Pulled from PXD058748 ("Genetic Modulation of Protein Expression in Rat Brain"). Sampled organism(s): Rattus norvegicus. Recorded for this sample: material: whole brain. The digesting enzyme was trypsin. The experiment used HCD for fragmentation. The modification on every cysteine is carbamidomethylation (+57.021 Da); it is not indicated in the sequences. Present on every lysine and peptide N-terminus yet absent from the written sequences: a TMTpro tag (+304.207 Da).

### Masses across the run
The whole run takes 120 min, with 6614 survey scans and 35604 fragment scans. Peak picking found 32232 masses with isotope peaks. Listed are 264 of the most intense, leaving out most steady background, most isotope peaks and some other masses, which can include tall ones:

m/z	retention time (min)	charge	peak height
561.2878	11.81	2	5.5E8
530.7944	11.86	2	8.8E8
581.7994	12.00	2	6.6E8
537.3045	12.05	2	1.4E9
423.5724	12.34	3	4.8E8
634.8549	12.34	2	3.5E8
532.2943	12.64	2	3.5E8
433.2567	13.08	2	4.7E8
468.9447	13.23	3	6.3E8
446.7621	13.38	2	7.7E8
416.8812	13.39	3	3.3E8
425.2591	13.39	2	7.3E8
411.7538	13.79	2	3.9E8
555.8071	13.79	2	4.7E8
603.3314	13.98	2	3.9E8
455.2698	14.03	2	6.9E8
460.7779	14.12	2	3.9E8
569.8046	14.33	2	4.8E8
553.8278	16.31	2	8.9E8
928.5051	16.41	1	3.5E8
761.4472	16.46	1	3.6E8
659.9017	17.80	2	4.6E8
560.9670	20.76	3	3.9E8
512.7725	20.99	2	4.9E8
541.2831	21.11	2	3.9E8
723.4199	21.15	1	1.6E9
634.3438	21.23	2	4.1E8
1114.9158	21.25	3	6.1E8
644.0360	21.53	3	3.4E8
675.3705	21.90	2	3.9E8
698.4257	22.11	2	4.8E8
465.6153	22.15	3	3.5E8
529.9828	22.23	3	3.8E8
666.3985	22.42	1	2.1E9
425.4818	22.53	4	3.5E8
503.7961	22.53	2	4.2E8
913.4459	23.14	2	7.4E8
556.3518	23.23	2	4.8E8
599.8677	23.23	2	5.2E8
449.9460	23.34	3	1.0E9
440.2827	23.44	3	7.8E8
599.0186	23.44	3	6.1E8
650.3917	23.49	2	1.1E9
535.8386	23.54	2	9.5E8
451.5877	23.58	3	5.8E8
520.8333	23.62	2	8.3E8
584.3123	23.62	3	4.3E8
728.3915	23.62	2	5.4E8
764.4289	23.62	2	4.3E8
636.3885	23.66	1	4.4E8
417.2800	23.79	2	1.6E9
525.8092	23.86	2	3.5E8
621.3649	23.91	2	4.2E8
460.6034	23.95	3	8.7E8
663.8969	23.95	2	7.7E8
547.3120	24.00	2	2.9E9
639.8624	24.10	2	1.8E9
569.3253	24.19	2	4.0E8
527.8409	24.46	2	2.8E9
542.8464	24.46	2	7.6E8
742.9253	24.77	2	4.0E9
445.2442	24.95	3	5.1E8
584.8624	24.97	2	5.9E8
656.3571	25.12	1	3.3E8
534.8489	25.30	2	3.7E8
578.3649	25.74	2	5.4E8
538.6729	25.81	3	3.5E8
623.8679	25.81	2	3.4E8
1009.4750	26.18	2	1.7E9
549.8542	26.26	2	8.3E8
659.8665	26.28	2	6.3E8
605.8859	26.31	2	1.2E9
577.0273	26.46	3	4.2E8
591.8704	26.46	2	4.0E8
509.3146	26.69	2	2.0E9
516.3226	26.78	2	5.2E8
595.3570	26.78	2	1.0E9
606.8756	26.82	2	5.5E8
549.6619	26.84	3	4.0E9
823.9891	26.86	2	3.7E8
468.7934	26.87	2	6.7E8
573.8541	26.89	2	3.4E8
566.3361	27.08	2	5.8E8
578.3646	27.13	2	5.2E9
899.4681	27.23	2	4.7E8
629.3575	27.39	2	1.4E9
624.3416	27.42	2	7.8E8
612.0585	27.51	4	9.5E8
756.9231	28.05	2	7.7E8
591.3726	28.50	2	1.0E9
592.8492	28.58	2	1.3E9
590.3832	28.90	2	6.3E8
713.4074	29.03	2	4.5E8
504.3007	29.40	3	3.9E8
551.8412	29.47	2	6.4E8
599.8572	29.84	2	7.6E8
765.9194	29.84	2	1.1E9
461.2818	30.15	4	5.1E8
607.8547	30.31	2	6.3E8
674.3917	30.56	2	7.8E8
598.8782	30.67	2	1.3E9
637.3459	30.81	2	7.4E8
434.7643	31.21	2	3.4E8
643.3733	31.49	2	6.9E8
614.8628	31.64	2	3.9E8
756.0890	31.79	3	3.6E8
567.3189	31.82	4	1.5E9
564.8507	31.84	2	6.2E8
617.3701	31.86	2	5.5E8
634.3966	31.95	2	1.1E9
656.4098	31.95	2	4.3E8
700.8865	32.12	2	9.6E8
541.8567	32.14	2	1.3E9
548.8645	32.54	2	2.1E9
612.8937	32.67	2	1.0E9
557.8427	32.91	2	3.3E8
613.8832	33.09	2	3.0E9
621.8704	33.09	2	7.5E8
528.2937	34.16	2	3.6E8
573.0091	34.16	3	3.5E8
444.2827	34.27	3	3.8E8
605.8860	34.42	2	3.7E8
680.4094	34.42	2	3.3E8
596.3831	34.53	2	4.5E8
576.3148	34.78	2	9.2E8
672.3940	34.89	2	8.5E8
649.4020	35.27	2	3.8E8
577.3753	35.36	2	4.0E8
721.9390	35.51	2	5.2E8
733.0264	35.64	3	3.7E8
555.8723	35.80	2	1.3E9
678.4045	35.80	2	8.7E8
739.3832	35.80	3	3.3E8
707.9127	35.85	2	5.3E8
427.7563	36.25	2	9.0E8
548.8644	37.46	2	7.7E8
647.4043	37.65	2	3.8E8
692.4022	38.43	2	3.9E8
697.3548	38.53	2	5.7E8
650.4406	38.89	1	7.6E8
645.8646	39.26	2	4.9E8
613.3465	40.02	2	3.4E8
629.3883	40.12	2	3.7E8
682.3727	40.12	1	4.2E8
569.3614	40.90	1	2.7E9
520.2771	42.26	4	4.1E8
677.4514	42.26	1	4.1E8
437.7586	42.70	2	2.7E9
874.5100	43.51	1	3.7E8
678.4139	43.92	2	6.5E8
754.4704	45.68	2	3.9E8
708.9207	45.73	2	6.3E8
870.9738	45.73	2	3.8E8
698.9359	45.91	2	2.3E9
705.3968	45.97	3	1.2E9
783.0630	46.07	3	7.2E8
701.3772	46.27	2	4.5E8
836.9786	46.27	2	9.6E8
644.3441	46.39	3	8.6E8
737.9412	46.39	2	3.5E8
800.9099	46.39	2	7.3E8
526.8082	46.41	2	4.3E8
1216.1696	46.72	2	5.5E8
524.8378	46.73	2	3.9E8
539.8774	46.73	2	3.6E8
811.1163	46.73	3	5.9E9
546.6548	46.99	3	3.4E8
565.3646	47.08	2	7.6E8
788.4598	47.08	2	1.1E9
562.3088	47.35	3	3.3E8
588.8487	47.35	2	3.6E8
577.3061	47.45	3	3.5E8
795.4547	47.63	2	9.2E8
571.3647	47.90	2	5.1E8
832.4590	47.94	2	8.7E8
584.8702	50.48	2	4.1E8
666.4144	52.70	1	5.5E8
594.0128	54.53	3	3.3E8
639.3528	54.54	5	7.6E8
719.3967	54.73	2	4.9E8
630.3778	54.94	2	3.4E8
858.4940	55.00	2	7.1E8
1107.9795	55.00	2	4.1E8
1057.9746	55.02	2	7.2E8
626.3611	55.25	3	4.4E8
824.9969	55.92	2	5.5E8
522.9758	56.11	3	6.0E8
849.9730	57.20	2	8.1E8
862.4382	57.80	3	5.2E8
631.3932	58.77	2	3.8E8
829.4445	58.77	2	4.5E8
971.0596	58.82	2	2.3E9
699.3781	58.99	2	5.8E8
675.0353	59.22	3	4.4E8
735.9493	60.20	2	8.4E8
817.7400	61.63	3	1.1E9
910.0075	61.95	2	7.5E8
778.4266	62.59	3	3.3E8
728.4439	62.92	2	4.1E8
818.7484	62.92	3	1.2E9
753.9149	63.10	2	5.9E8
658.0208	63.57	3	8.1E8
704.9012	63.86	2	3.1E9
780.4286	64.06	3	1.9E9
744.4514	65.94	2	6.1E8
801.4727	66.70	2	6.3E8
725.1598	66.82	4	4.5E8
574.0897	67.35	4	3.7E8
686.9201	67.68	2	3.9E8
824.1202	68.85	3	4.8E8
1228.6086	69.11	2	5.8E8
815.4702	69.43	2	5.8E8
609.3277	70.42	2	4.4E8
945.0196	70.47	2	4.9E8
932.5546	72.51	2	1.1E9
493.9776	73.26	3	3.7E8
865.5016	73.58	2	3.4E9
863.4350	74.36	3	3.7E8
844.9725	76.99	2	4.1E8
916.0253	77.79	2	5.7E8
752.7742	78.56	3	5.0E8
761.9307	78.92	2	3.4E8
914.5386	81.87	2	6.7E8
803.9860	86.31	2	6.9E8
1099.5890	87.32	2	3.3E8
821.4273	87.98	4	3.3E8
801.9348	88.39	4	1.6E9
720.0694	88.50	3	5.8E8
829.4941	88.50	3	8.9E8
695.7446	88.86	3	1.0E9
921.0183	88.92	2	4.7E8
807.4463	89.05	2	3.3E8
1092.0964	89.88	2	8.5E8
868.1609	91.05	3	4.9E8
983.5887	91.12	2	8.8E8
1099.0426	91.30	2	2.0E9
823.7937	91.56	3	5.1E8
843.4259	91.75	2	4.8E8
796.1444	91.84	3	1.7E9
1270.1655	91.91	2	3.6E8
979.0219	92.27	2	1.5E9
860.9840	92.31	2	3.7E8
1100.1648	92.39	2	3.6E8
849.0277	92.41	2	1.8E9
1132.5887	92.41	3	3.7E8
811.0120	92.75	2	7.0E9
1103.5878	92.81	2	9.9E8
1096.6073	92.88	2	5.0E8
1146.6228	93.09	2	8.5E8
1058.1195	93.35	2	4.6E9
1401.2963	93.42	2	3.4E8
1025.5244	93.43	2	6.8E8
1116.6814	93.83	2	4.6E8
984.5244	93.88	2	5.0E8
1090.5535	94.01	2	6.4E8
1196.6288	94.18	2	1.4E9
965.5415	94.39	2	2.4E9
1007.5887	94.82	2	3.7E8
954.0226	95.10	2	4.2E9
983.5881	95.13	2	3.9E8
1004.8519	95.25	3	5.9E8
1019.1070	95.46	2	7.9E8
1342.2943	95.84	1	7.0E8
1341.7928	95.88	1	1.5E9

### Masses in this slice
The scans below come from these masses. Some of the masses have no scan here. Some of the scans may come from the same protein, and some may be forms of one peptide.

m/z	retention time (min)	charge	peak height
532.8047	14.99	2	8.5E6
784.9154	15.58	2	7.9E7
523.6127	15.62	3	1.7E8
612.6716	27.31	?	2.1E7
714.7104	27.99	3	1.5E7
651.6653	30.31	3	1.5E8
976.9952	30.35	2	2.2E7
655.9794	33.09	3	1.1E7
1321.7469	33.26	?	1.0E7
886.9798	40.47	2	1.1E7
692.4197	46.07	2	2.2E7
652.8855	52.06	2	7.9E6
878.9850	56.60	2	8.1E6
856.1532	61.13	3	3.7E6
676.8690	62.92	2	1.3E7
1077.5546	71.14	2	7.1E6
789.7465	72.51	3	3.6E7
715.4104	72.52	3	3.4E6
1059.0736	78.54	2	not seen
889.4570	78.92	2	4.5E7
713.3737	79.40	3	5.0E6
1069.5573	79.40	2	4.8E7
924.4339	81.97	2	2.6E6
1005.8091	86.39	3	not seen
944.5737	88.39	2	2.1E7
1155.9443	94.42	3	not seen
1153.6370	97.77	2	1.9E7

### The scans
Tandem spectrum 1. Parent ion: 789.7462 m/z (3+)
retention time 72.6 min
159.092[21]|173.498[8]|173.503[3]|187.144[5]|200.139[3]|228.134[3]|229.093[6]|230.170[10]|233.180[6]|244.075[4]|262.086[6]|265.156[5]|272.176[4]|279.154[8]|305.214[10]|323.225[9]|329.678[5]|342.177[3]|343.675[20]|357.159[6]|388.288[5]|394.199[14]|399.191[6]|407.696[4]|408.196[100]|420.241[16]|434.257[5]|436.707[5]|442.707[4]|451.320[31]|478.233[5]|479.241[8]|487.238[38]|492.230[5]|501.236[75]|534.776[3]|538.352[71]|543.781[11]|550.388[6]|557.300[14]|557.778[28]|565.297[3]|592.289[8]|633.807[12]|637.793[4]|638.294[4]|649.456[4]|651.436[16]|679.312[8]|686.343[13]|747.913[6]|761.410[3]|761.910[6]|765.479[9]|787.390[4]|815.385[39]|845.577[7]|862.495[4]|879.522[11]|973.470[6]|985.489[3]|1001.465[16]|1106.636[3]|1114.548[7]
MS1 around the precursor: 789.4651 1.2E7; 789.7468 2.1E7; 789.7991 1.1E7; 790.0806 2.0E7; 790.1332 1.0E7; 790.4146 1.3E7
Peak identities: 159.09 imm. W; 200.14 int. IN-28; 228.13 int. IN; 229.09 int. NN; 244.08 int. CT-18; 262.09 int. CT; 279.15 b2^2; 305.21 intact tag; 342.18 int. INN; 343.68 b3^2; 399.19 b4-18^2; 408.20 b4^2; 420.24 b1; 451.32 y1; 492.23 b5-18^2; 501.24 b5^2; 538.35 y2; 557.30 b2; 557.78 b6^2; 637.79 b7^2; 638.29 b7^2+i; 651.44 y3; 679.31 b8-18^2; 686.34 b3; 765.48 y4; 787.39 a4; 815.39 b4; 862.50 y5-17; 879.52 y5; 973.47 a5; 1001.47 b5; 1114.55 b6
Candidate: DHEEWICTINNISK - 99%

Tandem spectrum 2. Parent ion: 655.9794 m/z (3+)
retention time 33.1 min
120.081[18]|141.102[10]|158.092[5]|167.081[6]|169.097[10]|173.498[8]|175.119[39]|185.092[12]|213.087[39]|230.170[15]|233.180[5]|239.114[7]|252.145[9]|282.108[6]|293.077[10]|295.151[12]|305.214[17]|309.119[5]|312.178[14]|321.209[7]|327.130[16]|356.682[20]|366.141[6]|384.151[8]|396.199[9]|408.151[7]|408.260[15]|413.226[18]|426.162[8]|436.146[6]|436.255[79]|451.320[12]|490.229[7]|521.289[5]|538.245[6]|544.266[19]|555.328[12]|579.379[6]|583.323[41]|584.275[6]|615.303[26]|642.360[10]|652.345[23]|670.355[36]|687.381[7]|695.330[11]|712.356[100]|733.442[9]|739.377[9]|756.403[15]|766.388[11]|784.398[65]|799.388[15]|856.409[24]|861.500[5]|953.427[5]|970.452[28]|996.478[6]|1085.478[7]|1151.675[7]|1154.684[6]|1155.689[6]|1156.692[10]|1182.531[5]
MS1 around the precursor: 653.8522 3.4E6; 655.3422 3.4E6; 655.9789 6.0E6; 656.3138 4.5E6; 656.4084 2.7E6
Peak identities: 120.08 imm. F; 141.10 int. PA-28; 158.09 y1-17; 167.08 int. SP-18; 169.10 int. PA; 175.12 y1; 185.09 int. SP; 213.09 int. PD; 239.11 int. TH; 295.15 y2-17; 305.21 intact tag; 312.18 y2; 327.13 int. NPD; 356.68 y6^2; 384.15 int. PDNG; 396.20 y3-17; 408.26 a1; 413.23 y3; 436.26 b1; 538.25 int. PAMTH; 544.27 y4; 555.33 a2; 583.32 b2; 615.30 y5; 642.36 a3; 652.35 b3-18; 670.36 b3; 695.33 y6-17; 712.36 y6; 756.40 a4; 766.39 b4-18; 784.40 b4; 799.39 y7; 856.41 y8; 953.43 y9-17; 970.45 y9; 996.48 b6; 1085.48 y10; 1182.53 y11
Candidate: MFSNPDNGSPAMTHR - 99%

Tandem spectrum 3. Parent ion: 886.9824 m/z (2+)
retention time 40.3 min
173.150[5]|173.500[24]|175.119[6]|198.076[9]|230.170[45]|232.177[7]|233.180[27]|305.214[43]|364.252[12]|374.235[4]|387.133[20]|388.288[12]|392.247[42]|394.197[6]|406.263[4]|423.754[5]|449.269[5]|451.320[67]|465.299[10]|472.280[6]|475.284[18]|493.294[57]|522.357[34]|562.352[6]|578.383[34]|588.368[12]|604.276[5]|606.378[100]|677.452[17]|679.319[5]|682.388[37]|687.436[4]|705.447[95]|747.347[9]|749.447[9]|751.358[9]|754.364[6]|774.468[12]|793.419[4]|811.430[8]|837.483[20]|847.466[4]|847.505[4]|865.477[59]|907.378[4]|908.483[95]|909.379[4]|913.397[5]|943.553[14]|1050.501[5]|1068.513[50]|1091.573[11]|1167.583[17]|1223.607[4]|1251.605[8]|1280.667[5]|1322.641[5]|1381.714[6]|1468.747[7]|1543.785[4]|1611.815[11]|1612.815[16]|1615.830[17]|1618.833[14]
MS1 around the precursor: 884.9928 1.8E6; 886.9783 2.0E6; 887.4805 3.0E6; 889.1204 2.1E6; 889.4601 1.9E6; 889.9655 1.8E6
Peak identities: 305.21 intact tag; 364.25 a1; 387.13 int. CPE; 392.25 b1; 451.32 y1; 465.30 a2; 475.28 b2-18; 493.29 b2; 522.36 y2; 578.38 a3; 588.37 b3-18; 606.38 b3; 677.45 a4; 682.39 y3; 687.44 b4-18; 705.45 b4; 793.42 y4-18; 811.43 y4; 837.48 a5; 847.47 b5-18; 865.48 b5; 908.48 y5; 1050.50 y6-18; 1068.51 y6; 1091.57 b7; 1167.58 y7; 1223.61 a8; 1251.61 b8; 1280.67 y8; 1322.64 b9; 1381.71 y9
Candidate: STLVCPECAK - 99%

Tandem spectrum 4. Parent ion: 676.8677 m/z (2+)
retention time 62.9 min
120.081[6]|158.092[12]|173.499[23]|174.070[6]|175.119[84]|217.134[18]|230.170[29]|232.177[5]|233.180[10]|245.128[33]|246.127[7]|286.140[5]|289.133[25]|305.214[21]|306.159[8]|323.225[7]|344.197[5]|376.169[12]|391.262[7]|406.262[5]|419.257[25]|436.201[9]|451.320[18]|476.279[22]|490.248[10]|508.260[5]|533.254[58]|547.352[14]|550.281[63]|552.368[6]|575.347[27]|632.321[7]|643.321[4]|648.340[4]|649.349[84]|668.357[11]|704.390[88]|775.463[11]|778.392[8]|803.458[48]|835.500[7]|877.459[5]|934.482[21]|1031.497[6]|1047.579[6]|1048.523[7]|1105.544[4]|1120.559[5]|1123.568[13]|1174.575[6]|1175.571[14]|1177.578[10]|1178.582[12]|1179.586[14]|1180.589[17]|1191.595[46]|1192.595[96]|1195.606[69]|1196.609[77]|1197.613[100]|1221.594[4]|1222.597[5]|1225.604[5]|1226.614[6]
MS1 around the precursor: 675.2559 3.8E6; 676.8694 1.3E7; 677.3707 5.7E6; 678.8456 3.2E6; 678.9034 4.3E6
Peak identities: 120.08 imm. F; 158.09 y1-17; 175.12 y1; 217.13 int. PF-28; 245.13 int. PF; 286.14 int. GVE; 289.13 y2-17; 305.21 intact tag; 306.16 y2; 344.20 int. VPF; 376.17 int. PFM; 391.26 a1; 419.26 b1; 436.20 y3-17; 476.28 b2; 533.25 y4-17; 547.35 a3; 550.28 y4; 575.35 b3; 632.32 y5-17; 649.35 y5; 668.36 parent-17^2; 704.39 b4; 775.46 a5; 778.39 y6; 803.46 b5; 877.46 y7; 934.48 y8; 1047.58 b7
Candidate: NGVEVPFMR - 99%

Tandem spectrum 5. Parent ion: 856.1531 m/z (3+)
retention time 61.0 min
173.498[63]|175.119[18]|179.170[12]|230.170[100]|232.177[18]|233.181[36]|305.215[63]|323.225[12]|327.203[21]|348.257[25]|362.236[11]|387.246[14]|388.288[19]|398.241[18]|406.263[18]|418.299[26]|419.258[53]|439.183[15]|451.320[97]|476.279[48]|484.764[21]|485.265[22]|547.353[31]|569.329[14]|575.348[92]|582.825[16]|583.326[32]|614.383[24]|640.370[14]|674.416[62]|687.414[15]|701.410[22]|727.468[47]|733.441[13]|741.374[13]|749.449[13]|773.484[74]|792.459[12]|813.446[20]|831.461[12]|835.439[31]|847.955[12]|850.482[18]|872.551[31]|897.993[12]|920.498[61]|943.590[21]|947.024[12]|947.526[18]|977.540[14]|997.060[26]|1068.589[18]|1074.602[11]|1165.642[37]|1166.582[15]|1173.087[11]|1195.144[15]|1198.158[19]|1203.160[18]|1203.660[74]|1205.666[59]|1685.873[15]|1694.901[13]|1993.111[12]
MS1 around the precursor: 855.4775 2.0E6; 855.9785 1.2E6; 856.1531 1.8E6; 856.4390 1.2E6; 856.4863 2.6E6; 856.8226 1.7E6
Peak identities: 305.22 intact tag; 419.26 b1; 439.18 int. PPED; 451.32 y1; 476.28 b2; 547.35 a3; 575.35 b3; 583.33 y7^2; 614.38 y2; 674.42 b4; 701.41 b11^2; 727.47 y3; 773.48 b5; 847.96 y12^2; 850.48 parent-17^3; 872.55 b6; 920.50 b15^2; 943.59 b7; 947.02 y14^2; 947.53 y14^2+i; 1068.59 y6; 1074.60 y17^2; 1165.64 y7; 1694.90 y12
Candidate: NGVVVVATSNRPPEDLYK - 99%

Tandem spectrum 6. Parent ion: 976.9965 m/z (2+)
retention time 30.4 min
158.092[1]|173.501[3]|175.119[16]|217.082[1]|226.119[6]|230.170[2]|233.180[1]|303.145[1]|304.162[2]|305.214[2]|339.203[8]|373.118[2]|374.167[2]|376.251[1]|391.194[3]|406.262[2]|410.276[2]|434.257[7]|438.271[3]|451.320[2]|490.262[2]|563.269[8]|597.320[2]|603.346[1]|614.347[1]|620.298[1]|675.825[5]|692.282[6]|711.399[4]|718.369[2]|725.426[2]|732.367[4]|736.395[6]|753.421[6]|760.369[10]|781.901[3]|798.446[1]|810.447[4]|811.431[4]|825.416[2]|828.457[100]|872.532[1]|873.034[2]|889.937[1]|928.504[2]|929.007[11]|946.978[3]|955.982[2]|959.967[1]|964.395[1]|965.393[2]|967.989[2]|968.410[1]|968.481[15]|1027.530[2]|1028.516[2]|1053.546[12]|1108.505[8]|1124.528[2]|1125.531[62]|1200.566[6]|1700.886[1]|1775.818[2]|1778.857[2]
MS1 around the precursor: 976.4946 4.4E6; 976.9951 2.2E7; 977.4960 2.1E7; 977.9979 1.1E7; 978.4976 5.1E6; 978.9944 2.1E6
Peak identities: 158.09 y1-17; 175.12 y1; 217.08 int. SE; 226.12 int. PQ; 304.16 y2; 305.21 intact tag; 339.20 int. PQL; 373.12 int. PCD; 374.17 y3-17; 391.19 y3; 406.26 a1; 434.26 b1; 438.27 int. PQLV; 490.26 y4; 563.27 b6^2; 597.32 b2; 603.35 y5; 675.83 b8^2; 725.43 a3; 732.37 b9^2; 736.40 b3-17; 753.42 b3; 760.37 y12^2; 781.90 b10^2; 810.45 y7-18; 811.43 y7-17; 825.42 b11^2; 828.46 y7; 889.94 b12^2; 967.99 parent-18^2; 968.48 parent-17^2; 1108.51 b6-17; 1125.53 b6; 1200.57 y10; 1778.86 b12
Candidate: EYRPCDPQLVSER - 99%

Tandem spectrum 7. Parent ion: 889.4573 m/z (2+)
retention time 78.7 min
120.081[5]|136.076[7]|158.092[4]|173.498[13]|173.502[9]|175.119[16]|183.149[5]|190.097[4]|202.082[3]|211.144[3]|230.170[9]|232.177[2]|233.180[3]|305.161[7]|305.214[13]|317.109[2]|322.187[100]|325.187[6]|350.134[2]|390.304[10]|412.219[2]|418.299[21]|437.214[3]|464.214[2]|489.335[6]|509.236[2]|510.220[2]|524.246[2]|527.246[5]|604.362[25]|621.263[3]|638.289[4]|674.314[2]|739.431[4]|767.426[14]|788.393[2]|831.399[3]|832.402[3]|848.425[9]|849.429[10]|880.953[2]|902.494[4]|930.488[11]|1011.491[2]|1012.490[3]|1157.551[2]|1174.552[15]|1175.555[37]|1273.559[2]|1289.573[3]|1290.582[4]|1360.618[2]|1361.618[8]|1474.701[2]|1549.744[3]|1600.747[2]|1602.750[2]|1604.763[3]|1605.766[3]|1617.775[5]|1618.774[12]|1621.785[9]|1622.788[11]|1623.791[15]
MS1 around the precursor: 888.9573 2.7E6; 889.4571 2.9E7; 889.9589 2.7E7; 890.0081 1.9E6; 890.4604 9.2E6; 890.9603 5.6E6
Peak identities: 120.08 imm. F; 136.08 imm. Y; 158.09 y1-17; 175.12 y1; 183.15 int. PI-28; 202.08 int. NS; 211.14 int. PI; 305.16 y2-17; 305.21 intact tag; 317.11 int. NSD; 322.19 y2; 325.19 int. PIN; 350.13 int. ADY; 390.30 a1; 412.22 int. PINS; 418.30 b1; 437.21 y3; 489.34 b2; 524.25 y4; 527.25 int. PINSD; 604.36 b3; 621.26 y5-17; 638.29 y5; 674.31 int. PINSDF; 739.43 a4; 767.43 b4; 831.40 y7-17; 848.43 y7; 902.49 a5; 930.49 b5; 1011.49 y8; 1174.55 y9; 1289.57 y10; 1290.58 y10+i; 1360.62 y11
Candidate: LADYYPINSDFR - 99%

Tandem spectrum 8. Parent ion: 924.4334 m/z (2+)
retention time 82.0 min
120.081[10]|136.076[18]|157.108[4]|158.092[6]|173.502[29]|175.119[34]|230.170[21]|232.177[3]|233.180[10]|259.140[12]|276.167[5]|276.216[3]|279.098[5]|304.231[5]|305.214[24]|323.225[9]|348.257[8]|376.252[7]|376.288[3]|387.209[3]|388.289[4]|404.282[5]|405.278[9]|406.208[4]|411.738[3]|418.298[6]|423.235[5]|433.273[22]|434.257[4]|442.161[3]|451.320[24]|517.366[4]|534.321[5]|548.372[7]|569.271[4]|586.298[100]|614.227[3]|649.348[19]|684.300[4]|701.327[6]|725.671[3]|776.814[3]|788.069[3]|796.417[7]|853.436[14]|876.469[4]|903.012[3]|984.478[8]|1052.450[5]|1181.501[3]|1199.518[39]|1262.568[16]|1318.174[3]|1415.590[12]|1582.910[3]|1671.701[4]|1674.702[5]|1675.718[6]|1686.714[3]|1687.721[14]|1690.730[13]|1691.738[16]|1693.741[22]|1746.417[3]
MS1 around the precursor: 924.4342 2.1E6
Peak identities: 120.08 imm. F; 136.08 imm. Y; 157.11 y1-18; 158.09 y1-17; 175.12 y1; 259.14 y2-17; 276.17 y2; 279.10 int. YD; 305.21 intact tag; 405.28 a1; 406.21 y3-17; 423.24 y3; 433.27 b1; 442.16 int. YDY; 534.32 b2; 569.27 y4-17; 586.30 y4; 649.35 b3; 684.30 y5-17; 701.33 y5; 796.42 b4; 853.44 b5; 984.48 b6; 1052.45 y8; 1181.50 y9-18; 1199.52 y9; 1262.57 b8; 1415.59 y11
Candidate: QTDFGMYDYFTR - 99%

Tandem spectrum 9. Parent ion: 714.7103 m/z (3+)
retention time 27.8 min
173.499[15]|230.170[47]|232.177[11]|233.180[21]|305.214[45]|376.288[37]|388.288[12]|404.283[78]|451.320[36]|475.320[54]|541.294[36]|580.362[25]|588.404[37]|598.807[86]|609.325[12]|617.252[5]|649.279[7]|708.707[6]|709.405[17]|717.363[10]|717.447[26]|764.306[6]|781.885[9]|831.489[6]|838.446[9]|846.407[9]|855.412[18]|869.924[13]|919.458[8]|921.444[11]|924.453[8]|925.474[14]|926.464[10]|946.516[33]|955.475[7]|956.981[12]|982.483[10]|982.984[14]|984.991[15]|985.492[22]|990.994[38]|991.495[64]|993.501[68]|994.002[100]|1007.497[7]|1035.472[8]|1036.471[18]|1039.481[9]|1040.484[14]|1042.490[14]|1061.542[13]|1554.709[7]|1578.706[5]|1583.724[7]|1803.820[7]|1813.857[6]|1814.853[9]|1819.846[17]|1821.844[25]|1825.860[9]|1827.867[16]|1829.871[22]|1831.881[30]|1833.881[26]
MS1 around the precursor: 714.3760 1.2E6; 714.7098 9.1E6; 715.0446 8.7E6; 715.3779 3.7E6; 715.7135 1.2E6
Peak identities: 305.21 intact tag; 376.29 a1; 404.28 b1; 451.32 y1; 475.32 b2; 541.29 y6^2; 580.36 y2; 588.40 b3; 598.81 y7^2; 609.33 b8^2; 708.71 parent-18^3; 709.41 y3; 717.36 b10^2; 717.45 b4; 781.89 b11^2; 831.49 b5; 838.45 y4; 846.41 b12^2; 869.92 y12^2; 925.47 y5; 946.52 b6; 1061.54 b7; 1554.71 y10
Candidate: VALENDDRSEEEK - 99%

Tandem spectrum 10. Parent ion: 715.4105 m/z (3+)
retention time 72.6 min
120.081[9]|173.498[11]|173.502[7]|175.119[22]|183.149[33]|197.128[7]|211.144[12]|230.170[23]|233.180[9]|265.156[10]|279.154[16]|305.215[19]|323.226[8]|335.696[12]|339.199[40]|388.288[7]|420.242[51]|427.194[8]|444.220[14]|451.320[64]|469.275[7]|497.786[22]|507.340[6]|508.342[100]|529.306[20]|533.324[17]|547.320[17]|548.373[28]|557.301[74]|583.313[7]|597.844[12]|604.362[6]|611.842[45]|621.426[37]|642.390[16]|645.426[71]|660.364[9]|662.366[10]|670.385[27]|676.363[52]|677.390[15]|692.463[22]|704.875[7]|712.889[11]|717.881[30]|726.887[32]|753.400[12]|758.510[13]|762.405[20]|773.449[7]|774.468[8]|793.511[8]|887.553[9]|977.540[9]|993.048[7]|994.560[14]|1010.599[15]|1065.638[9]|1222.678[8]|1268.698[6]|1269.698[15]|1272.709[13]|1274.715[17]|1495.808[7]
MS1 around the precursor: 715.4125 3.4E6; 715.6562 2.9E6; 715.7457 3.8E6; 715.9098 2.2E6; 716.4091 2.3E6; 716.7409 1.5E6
Peak identities: 120.08 imm. F; 305.22 intact tag; 339.20 b3^2; 451.32 y1; 469.28 b5^2; 497.79 b6^2; 508.34 y2; 547.32 b7^2; 611.84 b8^2; 621.43 y3; 660.36 b3-17; 676.36 b9^2; 677.39 b3; 692.46 y4; 717.88 b10-18^2; 726.89 b10^2; 753.40 b11-18^2; 762.41 b11^2; 773.45 b4-17; 793.51 y5; 977.54 b6-17; 994.56 b6; 1222.68 b8
Candidate: RTDIFGVEETAIGK - 99%

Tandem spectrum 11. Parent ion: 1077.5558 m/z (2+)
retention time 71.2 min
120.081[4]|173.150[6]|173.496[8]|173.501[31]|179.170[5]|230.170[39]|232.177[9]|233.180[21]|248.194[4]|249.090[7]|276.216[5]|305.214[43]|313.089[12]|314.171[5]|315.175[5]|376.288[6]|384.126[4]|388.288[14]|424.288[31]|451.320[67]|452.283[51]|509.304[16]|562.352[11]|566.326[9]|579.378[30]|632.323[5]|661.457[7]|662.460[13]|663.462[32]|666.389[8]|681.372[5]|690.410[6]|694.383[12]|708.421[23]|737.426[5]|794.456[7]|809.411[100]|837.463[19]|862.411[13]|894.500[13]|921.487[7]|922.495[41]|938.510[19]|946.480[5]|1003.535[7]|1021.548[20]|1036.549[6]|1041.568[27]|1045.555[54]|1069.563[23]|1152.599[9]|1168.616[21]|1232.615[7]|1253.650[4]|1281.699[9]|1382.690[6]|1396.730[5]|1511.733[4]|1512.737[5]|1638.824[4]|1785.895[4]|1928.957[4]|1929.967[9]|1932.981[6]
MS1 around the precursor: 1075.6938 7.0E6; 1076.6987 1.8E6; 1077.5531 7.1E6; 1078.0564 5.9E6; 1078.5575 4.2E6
Peak identities: 120.08 imm. F; 249.09 int. M[+15.9949]T; 305.21 intact tag; 424.29 a1; 451.32 y1; 452.28 b1; 509.30 b2; 562.35 y2-17; 566.33 b3; 579.38 y2; 666.39 a4; 690.41 y3-18; 694.38 b4; 708.42 y3; 809.41 b5; 837.46 y4; 894.50 a6; 921.49 y5-17; 922.50 b6; 938.51 y5; 1021.55 y6-64; 1041.57 a7; 1045.56 parent-64^2; 1069.56 b7; 1152.60 b8-64; 1168.62 y7-64; 1232.62 y7; 1253.65 b9-64; 1281.70 y8-64; 1382.69 b10-64; 1396.73 y9-64; 1511.73 b11-64; 1512.74 b11-64+i; 1638.82 y12-64
Candidate: FGGQDIFM[+15.9949]TEEQK - 99%

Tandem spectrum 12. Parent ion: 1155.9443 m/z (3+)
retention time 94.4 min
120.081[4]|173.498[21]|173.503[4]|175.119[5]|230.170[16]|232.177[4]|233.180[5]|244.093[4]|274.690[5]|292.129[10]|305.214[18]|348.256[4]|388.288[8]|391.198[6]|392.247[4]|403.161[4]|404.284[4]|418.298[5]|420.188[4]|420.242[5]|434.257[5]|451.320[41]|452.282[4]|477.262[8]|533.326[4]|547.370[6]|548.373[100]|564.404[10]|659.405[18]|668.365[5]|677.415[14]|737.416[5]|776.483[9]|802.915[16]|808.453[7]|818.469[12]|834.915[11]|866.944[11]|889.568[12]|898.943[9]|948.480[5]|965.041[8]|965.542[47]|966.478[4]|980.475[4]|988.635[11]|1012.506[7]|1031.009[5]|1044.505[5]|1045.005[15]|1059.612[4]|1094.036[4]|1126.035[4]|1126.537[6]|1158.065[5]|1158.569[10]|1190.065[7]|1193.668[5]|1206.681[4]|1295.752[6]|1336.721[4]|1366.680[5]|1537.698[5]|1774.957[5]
Peak identities: 120.08 imm. F; 244.09 int. DQ; 274.69 y2^2; 292.13 int. QY; 305.21 intact tag; 391.20 int. YQV; 420.19 int. QYQ; 434.26 b1; 451.32 y1; 548.37 y2; 659.41 y3-18; 668.37 b8^2; 677.42 y3; 776.48 y4; 818.47 b4; 834.92 b11^2; 889.57 y5; 898.94 b12^2; 980.48 b13^2; 988.64 y6; 1044.51 b14^2; 1059.61 b6; 1126.04 b15^2; 1126.54 b15^2+i; 1190.07 b16^2; 1206.68 b7
Candidate: ERLDQLFEM[+15.9949]ADQYQYQVVLVEPK - 99%

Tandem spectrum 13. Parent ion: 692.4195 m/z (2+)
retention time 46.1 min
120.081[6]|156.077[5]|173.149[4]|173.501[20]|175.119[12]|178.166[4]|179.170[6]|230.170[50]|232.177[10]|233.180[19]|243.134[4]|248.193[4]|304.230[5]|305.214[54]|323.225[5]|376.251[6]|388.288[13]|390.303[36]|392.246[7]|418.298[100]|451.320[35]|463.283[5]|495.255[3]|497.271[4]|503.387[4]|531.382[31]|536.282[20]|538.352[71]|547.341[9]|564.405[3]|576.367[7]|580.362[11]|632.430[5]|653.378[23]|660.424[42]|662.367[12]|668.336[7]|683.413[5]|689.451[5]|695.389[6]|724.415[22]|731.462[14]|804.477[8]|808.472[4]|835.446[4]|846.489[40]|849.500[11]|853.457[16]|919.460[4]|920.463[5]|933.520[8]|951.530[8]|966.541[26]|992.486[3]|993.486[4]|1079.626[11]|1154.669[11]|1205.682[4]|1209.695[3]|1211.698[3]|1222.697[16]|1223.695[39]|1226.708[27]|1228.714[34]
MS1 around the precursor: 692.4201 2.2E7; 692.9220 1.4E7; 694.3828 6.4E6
Peak identities: 243.13 int. LE; 305.21 intact tag; 390.30 a1; 418.30 b1; 451.32 y1; 503.39 a2; 531.38 b2; 538.35 y2; 632.43 a3; 653.38 y3; 660.42 b3; 683.41 parent-18^2; 724.42 y4; 731.46 b4; 835.45 y5-18; 846.49 b5; 853.46 y5; 933.52 b6; 966.54 y6
Candidate: LLEADSK - 99%

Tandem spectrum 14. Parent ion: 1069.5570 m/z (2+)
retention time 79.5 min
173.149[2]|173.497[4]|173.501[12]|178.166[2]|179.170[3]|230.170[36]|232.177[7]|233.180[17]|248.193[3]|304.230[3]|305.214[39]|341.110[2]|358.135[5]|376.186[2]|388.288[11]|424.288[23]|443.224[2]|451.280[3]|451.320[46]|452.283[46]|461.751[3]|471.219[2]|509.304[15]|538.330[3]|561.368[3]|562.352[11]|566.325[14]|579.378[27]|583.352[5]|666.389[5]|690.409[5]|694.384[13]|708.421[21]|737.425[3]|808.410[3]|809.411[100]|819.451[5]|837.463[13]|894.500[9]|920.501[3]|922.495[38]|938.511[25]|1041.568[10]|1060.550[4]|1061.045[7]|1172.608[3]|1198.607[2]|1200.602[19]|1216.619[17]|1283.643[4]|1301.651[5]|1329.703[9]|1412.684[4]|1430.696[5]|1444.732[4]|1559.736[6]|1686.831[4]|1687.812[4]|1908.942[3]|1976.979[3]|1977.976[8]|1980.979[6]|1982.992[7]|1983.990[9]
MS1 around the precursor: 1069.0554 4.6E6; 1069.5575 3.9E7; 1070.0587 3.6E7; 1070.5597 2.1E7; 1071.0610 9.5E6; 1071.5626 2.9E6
Relative to scan 11, the neutral mass is about 16.00 Da lighter. The peaks in common include that scan's b4, b5, b6, y1, y2, y3, y4 and y5. Shifted by that mass: scan 11's y7 to 1216.62.
Peak identities: 305.21 intact tag; 358.14 int. GGQD; 376.19 int. DIF; 424.29 a1; 451.32 y1; 452.28 b1; 509.30 b2; 538.33 a3; 561.37 y2-18; 562.35 y2-17; 566.33 b3; 579.38 y2; 666.39 a4; 690.41 y3-18; 694.38 b4; 708.42 y3; 809.41 b5; 819.45 y4-18; 837.46 y4; 894.50 a6; 920.50 y5-18; 922.50 b6; 938.51 y5; 1060.55 parent-18^2; 1061.05 parent-17^2; 1172.61 a8; 1198.61 y7-18; 1200.60 b8; 1216.62 y7; 1283.64 b9-18; 1301.65 b9; 1329.70 y8; 1412.68 b10-18; 1430.70 b10; 1444.73 y9; 1559.74 b11; 1686.83 y12
Candidate: FGGQDIFMTEEQK - 99%

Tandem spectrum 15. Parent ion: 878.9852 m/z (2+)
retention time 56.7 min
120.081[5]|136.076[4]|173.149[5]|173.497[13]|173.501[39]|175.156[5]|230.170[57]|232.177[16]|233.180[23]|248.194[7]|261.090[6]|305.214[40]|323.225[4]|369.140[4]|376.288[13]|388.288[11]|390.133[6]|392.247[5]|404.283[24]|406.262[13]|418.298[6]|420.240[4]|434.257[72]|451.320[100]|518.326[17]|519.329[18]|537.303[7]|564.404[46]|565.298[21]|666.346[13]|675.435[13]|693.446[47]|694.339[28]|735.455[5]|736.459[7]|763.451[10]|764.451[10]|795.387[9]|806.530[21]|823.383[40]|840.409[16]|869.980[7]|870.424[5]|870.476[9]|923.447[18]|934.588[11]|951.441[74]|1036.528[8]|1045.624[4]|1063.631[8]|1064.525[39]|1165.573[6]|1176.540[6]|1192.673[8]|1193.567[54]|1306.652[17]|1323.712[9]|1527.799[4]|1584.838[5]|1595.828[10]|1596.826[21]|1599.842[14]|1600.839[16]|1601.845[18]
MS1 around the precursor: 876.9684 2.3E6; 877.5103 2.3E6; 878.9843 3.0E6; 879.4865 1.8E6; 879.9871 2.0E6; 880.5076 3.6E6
Peak identities: 261.09 int. ME; 305.21 intact tag; 390.13 int. MEE; 406.26 a1; 434.26 b1; 451.32 y1; 537.30 a2; 564.40 y2; 565.30 b2; 666.35 a3; 675.44 y3-18; 693.45 y3; 694.34 b3; 795.39 a4; 806.53 y4; 823.38 b4; 869.98 parent-18^2; 870.48 parent-17^2; 923.45 a5; 934.59 y5; 951.44 b5; 1036.53 a6; 1045.62 y6-18; 1063.63 y6; 1064.53 b6; 1165.57 a7; 1176.54 b7-17; 1192.67 y7; 1193.57 b7; 1306.65 b8; 1323.71 y8
Candidate: EMEEQIEIK - 99%

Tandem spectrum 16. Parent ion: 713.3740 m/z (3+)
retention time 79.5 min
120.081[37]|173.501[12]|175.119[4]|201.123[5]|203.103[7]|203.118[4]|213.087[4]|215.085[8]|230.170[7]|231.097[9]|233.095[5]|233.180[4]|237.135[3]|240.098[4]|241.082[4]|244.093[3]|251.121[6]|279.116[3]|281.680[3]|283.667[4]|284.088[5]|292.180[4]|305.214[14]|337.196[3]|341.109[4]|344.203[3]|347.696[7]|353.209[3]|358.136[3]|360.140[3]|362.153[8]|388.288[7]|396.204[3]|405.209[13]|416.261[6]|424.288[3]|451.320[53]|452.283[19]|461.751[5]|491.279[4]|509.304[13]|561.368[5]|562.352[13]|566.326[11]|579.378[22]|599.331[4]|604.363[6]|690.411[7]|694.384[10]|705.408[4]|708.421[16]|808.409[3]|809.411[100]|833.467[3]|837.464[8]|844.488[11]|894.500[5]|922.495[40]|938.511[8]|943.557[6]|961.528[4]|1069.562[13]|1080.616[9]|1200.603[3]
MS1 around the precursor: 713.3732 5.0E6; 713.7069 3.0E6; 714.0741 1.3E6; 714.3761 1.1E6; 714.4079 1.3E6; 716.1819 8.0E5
The same neutral mass as scan 14, in a different charge state and at about the same time. Shared peaks include scan 14's b5, b6, b8, y1, y2, y3, y4 and y5.
Peak identities: 120.08 imm. F; 203.10 int. TE-28; 213.09 int. TE-18; 215.09 int. MT-18; 231.10 int. TE; 233.10 int. MT; 244.09 int. QD; 251.12 int. FM-28; 279.12 int. FM; 281.68 y2-17^2; 305.21 intact tag; 358.14 int. GGQD; 360.14 int. TEE; 424.29 a1; 451.32 y1; 452.28 b1; 509.30 b2; 561.37 y2-18; 562.35 y2-17; 566.33 b3; 579.38 y2; 690.41 y3-18; 694.38 b4; 708.42 y3; 809.41 b5; 837.46 y4; 894.50 a6; 922.50 b6; 938.51 y5; 1069.56 b7; 1200.60 b8
Candidate: FGGQDIFMTEEQK - 99%
Likely interfering peptide: DALTQQVHVLSLDQIR/3 at m/z 714.07, with 175.12 y1; 416.26 y3; 491.28 b2; 604.36 b3; 705.41 b4; 833.47 b5; 844.49 y7; 943.56 y8; 961.53 b6; 1080.62 y9

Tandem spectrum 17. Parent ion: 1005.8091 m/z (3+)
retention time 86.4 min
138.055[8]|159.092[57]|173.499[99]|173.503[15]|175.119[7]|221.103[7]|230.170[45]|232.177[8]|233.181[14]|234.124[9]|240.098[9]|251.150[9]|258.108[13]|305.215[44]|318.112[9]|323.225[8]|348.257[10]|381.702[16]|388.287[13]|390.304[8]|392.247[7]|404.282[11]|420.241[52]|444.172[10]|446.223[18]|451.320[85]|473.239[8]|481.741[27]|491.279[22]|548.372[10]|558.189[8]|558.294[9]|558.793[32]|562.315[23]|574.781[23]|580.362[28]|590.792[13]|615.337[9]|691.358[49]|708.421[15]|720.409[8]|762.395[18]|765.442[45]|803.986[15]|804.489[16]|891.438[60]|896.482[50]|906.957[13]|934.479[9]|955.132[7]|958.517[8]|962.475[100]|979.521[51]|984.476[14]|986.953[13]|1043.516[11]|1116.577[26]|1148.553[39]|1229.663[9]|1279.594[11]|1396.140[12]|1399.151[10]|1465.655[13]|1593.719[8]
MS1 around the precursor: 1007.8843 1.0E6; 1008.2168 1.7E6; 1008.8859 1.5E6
Peak identities: 159.09 imm. W; 240.10 int. EQ-18; 251.15 int. LH; 258.11 int. EQ; 305.22 intact tag; 318.11 int. MGE; 392.25 a1; 420.24 b1; 444.17 int. GEQE; 451.32 y1; 491.28 b2; 558.79 y7-64^2; 562.32 b3; 580.36 y2; 590.79 y7^2; 691.36 b4; 708.42 y3; 762.40 b5; 765.44 y4; 891.44 b6; 896.48 y5; 934.48 a7; 962.48 b7; 979.52 y6-64; 984.48 parent-64^3; 986.95 b15^2; 1043.52 y6; 1116.58 y7-64; 1148.55 b8; 1229.66 y8-64; 1279.59 b9; 1465.66 b11; 1593.72 b12
Candidate: DAAEAEAWMGEQELHM[+15.9949]MGQEK - 98%

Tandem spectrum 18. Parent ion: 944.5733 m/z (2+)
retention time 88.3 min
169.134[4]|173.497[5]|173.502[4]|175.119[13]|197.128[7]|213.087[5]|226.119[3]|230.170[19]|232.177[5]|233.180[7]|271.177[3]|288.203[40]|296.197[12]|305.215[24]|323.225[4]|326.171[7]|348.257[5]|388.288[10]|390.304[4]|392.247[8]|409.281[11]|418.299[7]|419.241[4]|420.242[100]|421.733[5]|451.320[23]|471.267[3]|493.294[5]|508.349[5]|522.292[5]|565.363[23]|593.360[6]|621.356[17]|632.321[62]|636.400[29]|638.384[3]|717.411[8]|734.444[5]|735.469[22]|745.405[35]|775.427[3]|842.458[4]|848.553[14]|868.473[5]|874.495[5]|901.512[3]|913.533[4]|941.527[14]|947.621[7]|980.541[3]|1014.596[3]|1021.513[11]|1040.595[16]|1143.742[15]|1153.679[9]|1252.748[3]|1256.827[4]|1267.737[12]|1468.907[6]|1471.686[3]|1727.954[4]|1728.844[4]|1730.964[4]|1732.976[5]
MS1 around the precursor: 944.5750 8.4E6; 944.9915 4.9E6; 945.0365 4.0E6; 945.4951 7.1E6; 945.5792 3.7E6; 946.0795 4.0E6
Peak identities: 169.13 int. PV-28; 197.13 int. PV; 213.09 int. PD; 296.20 int. PVV; 305.22 intact tag; 326.17 int. PDL; 392.25 a1; 409.28 int. LPVV; 420.24 b1; 451.32 y1; 508.35 int. PVVIV; 522.29 int. PDLPV; 565.36 y2; 632.32 b3; 636.40 y3; 717.41 a4; 735.47 y4; 745.41 b4; 842.46 b5; 848.55 y5; 913.53 a6; 941.53 b6; 947.62 y6; 1040.60 b7; 1143.74 y8; 1153.68 b8; 1252.75 b9; 1256.83 y9; 1468.91 y11
Candidate: DPDLPVVIVANK - 99%

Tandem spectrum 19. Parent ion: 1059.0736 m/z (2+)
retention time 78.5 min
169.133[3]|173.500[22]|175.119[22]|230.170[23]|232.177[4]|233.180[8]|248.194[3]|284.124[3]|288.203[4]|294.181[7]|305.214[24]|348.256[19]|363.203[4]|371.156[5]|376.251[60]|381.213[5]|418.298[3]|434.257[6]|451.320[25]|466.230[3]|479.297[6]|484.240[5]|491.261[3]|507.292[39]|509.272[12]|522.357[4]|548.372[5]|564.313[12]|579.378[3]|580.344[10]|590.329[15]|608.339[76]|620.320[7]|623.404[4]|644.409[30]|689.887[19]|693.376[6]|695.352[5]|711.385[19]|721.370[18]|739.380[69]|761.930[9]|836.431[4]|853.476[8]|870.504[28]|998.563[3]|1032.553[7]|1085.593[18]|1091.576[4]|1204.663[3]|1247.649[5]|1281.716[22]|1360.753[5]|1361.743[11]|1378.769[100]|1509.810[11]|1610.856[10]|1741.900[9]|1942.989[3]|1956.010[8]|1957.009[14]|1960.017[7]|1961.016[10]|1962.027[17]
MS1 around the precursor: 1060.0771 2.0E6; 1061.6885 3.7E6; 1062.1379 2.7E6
Peak identities: 175.12 y1; 284.12 int. PEG; 288.20 y2; 294.18 int. PPV; 305.21 intact tag; 348.26 a1; 371.16 int. PEGS; 376.25 b1; 381.21 int. PPVS; 479.30 a2; 484.24 int. PEGSI; 507.29 b2; 509.27 int. PPVSQ; 580.34 a3; 590.33 b3-18; 608.34 b3; 644.41 y6; 689.89 y13^2; 711.39 a4; 721.37 b4-18; 739.38 b4; 836.43 b5; 853.48 y8-17; 870.50 y8; 998.56 y9; 1032.55 b7; 1085.59 y10; 1247.65 b9; 1281.72 y12; 1360.75 y13-18; 1361.74 y13-17; 1378.77 y13; 1509.81 y14; 1610.86 y15; 1741.90 y16
Candidate: AMTMPPVSQPEGSIVLR - 99%

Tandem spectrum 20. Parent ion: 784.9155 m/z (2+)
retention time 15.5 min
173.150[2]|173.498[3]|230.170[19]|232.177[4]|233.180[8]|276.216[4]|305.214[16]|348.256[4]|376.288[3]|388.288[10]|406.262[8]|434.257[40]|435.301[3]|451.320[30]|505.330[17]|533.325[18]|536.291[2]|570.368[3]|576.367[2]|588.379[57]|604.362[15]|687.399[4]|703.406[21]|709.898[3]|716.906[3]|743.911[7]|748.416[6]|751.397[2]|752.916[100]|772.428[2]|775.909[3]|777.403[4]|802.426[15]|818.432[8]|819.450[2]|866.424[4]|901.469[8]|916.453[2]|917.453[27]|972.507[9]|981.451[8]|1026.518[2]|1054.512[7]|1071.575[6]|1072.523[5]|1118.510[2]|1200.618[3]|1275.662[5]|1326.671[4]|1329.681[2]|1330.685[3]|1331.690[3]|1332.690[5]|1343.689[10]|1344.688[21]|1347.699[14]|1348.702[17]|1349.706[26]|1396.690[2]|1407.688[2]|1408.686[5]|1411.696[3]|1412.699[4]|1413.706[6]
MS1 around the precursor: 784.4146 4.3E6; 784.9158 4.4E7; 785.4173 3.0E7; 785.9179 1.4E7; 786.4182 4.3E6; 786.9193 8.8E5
Peak identities: 305.21 intact tag; 406.26 a1; 434.26 b1; 451.32 y1; 505.33 a2; 533.33 b2; 570.37 y2-18; 576.37 a3; 588.38 y2; 604.36 b3; 687.40 b4-64; 703.41 y3; 751.40 b4; 752.92 parent-64^2; 775.91 parent-18^2; 802.43 b5-64; 818.43 y4; 866.42 b5; 901.47 y5-64; 917.45 b6-64; 972.51 y6-64; 981.45 b6; 1054.51 b7-64; 1071.58 y7-64; 1118.51 b7
Candidate: EVAM[+15.9949]DDHK - 98%

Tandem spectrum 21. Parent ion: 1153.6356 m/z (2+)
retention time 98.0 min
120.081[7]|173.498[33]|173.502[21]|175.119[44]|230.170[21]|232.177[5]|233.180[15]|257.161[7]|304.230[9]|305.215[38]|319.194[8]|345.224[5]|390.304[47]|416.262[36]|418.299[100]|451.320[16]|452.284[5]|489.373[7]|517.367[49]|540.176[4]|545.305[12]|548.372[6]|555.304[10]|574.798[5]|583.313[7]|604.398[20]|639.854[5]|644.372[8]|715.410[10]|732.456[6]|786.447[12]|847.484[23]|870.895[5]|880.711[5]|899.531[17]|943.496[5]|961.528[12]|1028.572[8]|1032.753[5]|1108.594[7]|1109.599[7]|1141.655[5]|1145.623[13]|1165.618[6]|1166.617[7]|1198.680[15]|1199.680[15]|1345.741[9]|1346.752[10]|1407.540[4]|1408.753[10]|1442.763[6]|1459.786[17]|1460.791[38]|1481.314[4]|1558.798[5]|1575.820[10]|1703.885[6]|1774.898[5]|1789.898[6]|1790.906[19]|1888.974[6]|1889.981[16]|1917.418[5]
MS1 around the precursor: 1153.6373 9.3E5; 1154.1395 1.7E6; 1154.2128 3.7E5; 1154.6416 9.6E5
Peak identities: 120.08 imm. F; 175.12 y1; 257.16 y2-17; 305.22 intact tag; 345.22 y3; 390.30 a1; 416.26 y4; 418.30 b1; 489.37 a2; 517.37 b2; 545.31 y5; 604.40 b3; 644.37 y6; 715.41 y7; 732.46 b4; 786.45 y8; 847.48 b5; 899.53 y9; 961.53 b6; 1028.57 y10; 1108.59 b7; 1109.60 b7+i; 1141.66 y11; 1165.62 b8; 1166.62 b8+i; 1198.68 y12; 1199.68 y12+i; 1345.74 y13; 1346.75 y13+i; 1442.76 y14-17; 1459.79 y14; 1789.90 y17; 1888.97 y18
Candidate: LVSQDNFGLELAAVEAAVR - 99%

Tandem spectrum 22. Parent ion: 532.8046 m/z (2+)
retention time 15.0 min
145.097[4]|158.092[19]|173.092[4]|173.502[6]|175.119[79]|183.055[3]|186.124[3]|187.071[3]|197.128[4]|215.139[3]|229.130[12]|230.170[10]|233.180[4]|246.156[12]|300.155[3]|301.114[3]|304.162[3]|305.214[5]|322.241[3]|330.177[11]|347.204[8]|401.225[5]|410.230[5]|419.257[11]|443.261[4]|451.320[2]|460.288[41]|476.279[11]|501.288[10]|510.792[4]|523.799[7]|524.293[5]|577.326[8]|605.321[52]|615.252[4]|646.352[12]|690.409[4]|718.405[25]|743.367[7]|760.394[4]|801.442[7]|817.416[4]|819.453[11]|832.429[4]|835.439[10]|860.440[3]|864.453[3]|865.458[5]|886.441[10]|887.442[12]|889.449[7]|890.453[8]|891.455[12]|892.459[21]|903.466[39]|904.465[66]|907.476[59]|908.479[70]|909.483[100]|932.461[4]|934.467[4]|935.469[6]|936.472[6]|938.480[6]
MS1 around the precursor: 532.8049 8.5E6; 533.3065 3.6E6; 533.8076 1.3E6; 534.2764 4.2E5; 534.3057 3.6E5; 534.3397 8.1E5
Peak identities: 158.09 y1-17; 175.12 y1; 229.13 y2-17; 246.16 y2; 300.16 int. GEL; 305.21 intact tag; 330.18 y3-17; 347.20 y3; 419.26 b1; 443.26 y4-17; 460.29 y4; 476.28 b2; 523.80 parent-18^2; 524.29 parent-17^2; 577.33 a3; 605.32 b3; 646.35 y6; 690.41 a4; 718.41 b4; 801.44 b5-18; 819.45 b5
Candidate: NGELTAR - 99%

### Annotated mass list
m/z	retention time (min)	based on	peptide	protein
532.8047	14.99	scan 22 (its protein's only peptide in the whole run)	NGELTAR	Gpsm1 (or a close relative) (rests on one peptide)
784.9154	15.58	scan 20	EVAM[+15.9949]DDHK	Atp1a2
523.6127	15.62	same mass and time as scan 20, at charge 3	EVAM[+15.9949]DDHK	Atp1a2
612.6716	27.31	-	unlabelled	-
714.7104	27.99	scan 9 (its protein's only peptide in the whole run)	VALENDDRSEEEK	Atxn2 (rests on one peptide)
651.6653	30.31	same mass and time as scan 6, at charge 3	EYRPCDPQLVSER	Sptbn2
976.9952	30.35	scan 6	EYRPCDPQLVSER	Sptbn2
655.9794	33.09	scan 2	MFSNPDNGSPAMTHR	Slc4a4
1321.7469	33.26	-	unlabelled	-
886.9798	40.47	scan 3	STLVCPECAK	Usp15 (or a close relative)
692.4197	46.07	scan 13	LLEADSK	Evi5l
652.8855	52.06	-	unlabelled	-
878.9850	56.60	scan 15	EMEEQIEIK	Evi5l
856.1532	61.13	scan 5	NGVVVVATSNRPPEDLYK	Afg1l
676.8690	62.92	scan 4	NGVEVPFMR	Pi4ka
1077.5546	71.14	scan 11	FGGQDIFM[+15.9949]TEEQK	Scn2a (or a close relative)
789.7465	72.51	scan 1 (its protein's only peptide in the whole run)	DHEEWICTINNISK	Appl1 (rests on one peptide)
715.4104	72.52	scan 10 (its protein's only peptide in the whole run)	RTDIFGVEETAIGK	Sf3a1 (rests on one peptide)
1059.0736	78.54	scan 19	AMTMPPVSQPEGSIVLR	Sptbn2
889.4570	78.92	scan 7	LADYYPINSDFR	Slc4a4
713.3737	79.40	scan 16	FGGQDIFMTEEQK	Scn2a (or a close relative)
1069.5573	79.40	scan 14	FGGQDIFMTEEQK	Scn2a (or a close relative)
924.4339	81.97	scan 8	QTDFGMYDYFTR	Pi4ka
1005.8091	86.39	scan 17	DAAEAEAWMGEQELHM[+15.9949]MGQEK	Sptbn2
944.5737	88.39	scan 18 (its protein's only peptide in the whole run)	DPDLPVVIVANK	Arl10 (rests on one peptide)
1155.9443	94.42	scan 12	ERLDQLFEM[+15.9949]ADQYQYQVVLVEPK	Cnp
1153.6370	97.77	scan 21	LVSQDNFGLELAAVEAAVR	Sptbn2

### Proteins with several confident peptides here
- Scans 2 and 7: 2 peptides of Electrogenic sodium bicarbonate cotransporter 1 (Slc4a4, Q9JI66). These scans cover residues 237-251 and 607-618 of its 1079 residues.
- Scans 4 and 8: 2 peptides of Phosphatidylinositol 4-kinase alpha (Pi4ka, O08662). These scans cover residues 1236-1244 and 1905-1916 of its 2096 residues.
- Scans 6, 17, 19 and 21: 4 peptides of Spectrin beta chain, non-erythrocytic 2 (Sptbn2, Q9QWN8). These scans cover residues 447-465, 603-615, 1596-1616 and 2352-2368 of its 2388 residues.
- Scans 13 and 15: 2 peptides of Ecotropic viral integration site 5-like (Evi5l, A0A0G2K1A4). These scans cover residues 52-58 and 379-387 of its 815 residues.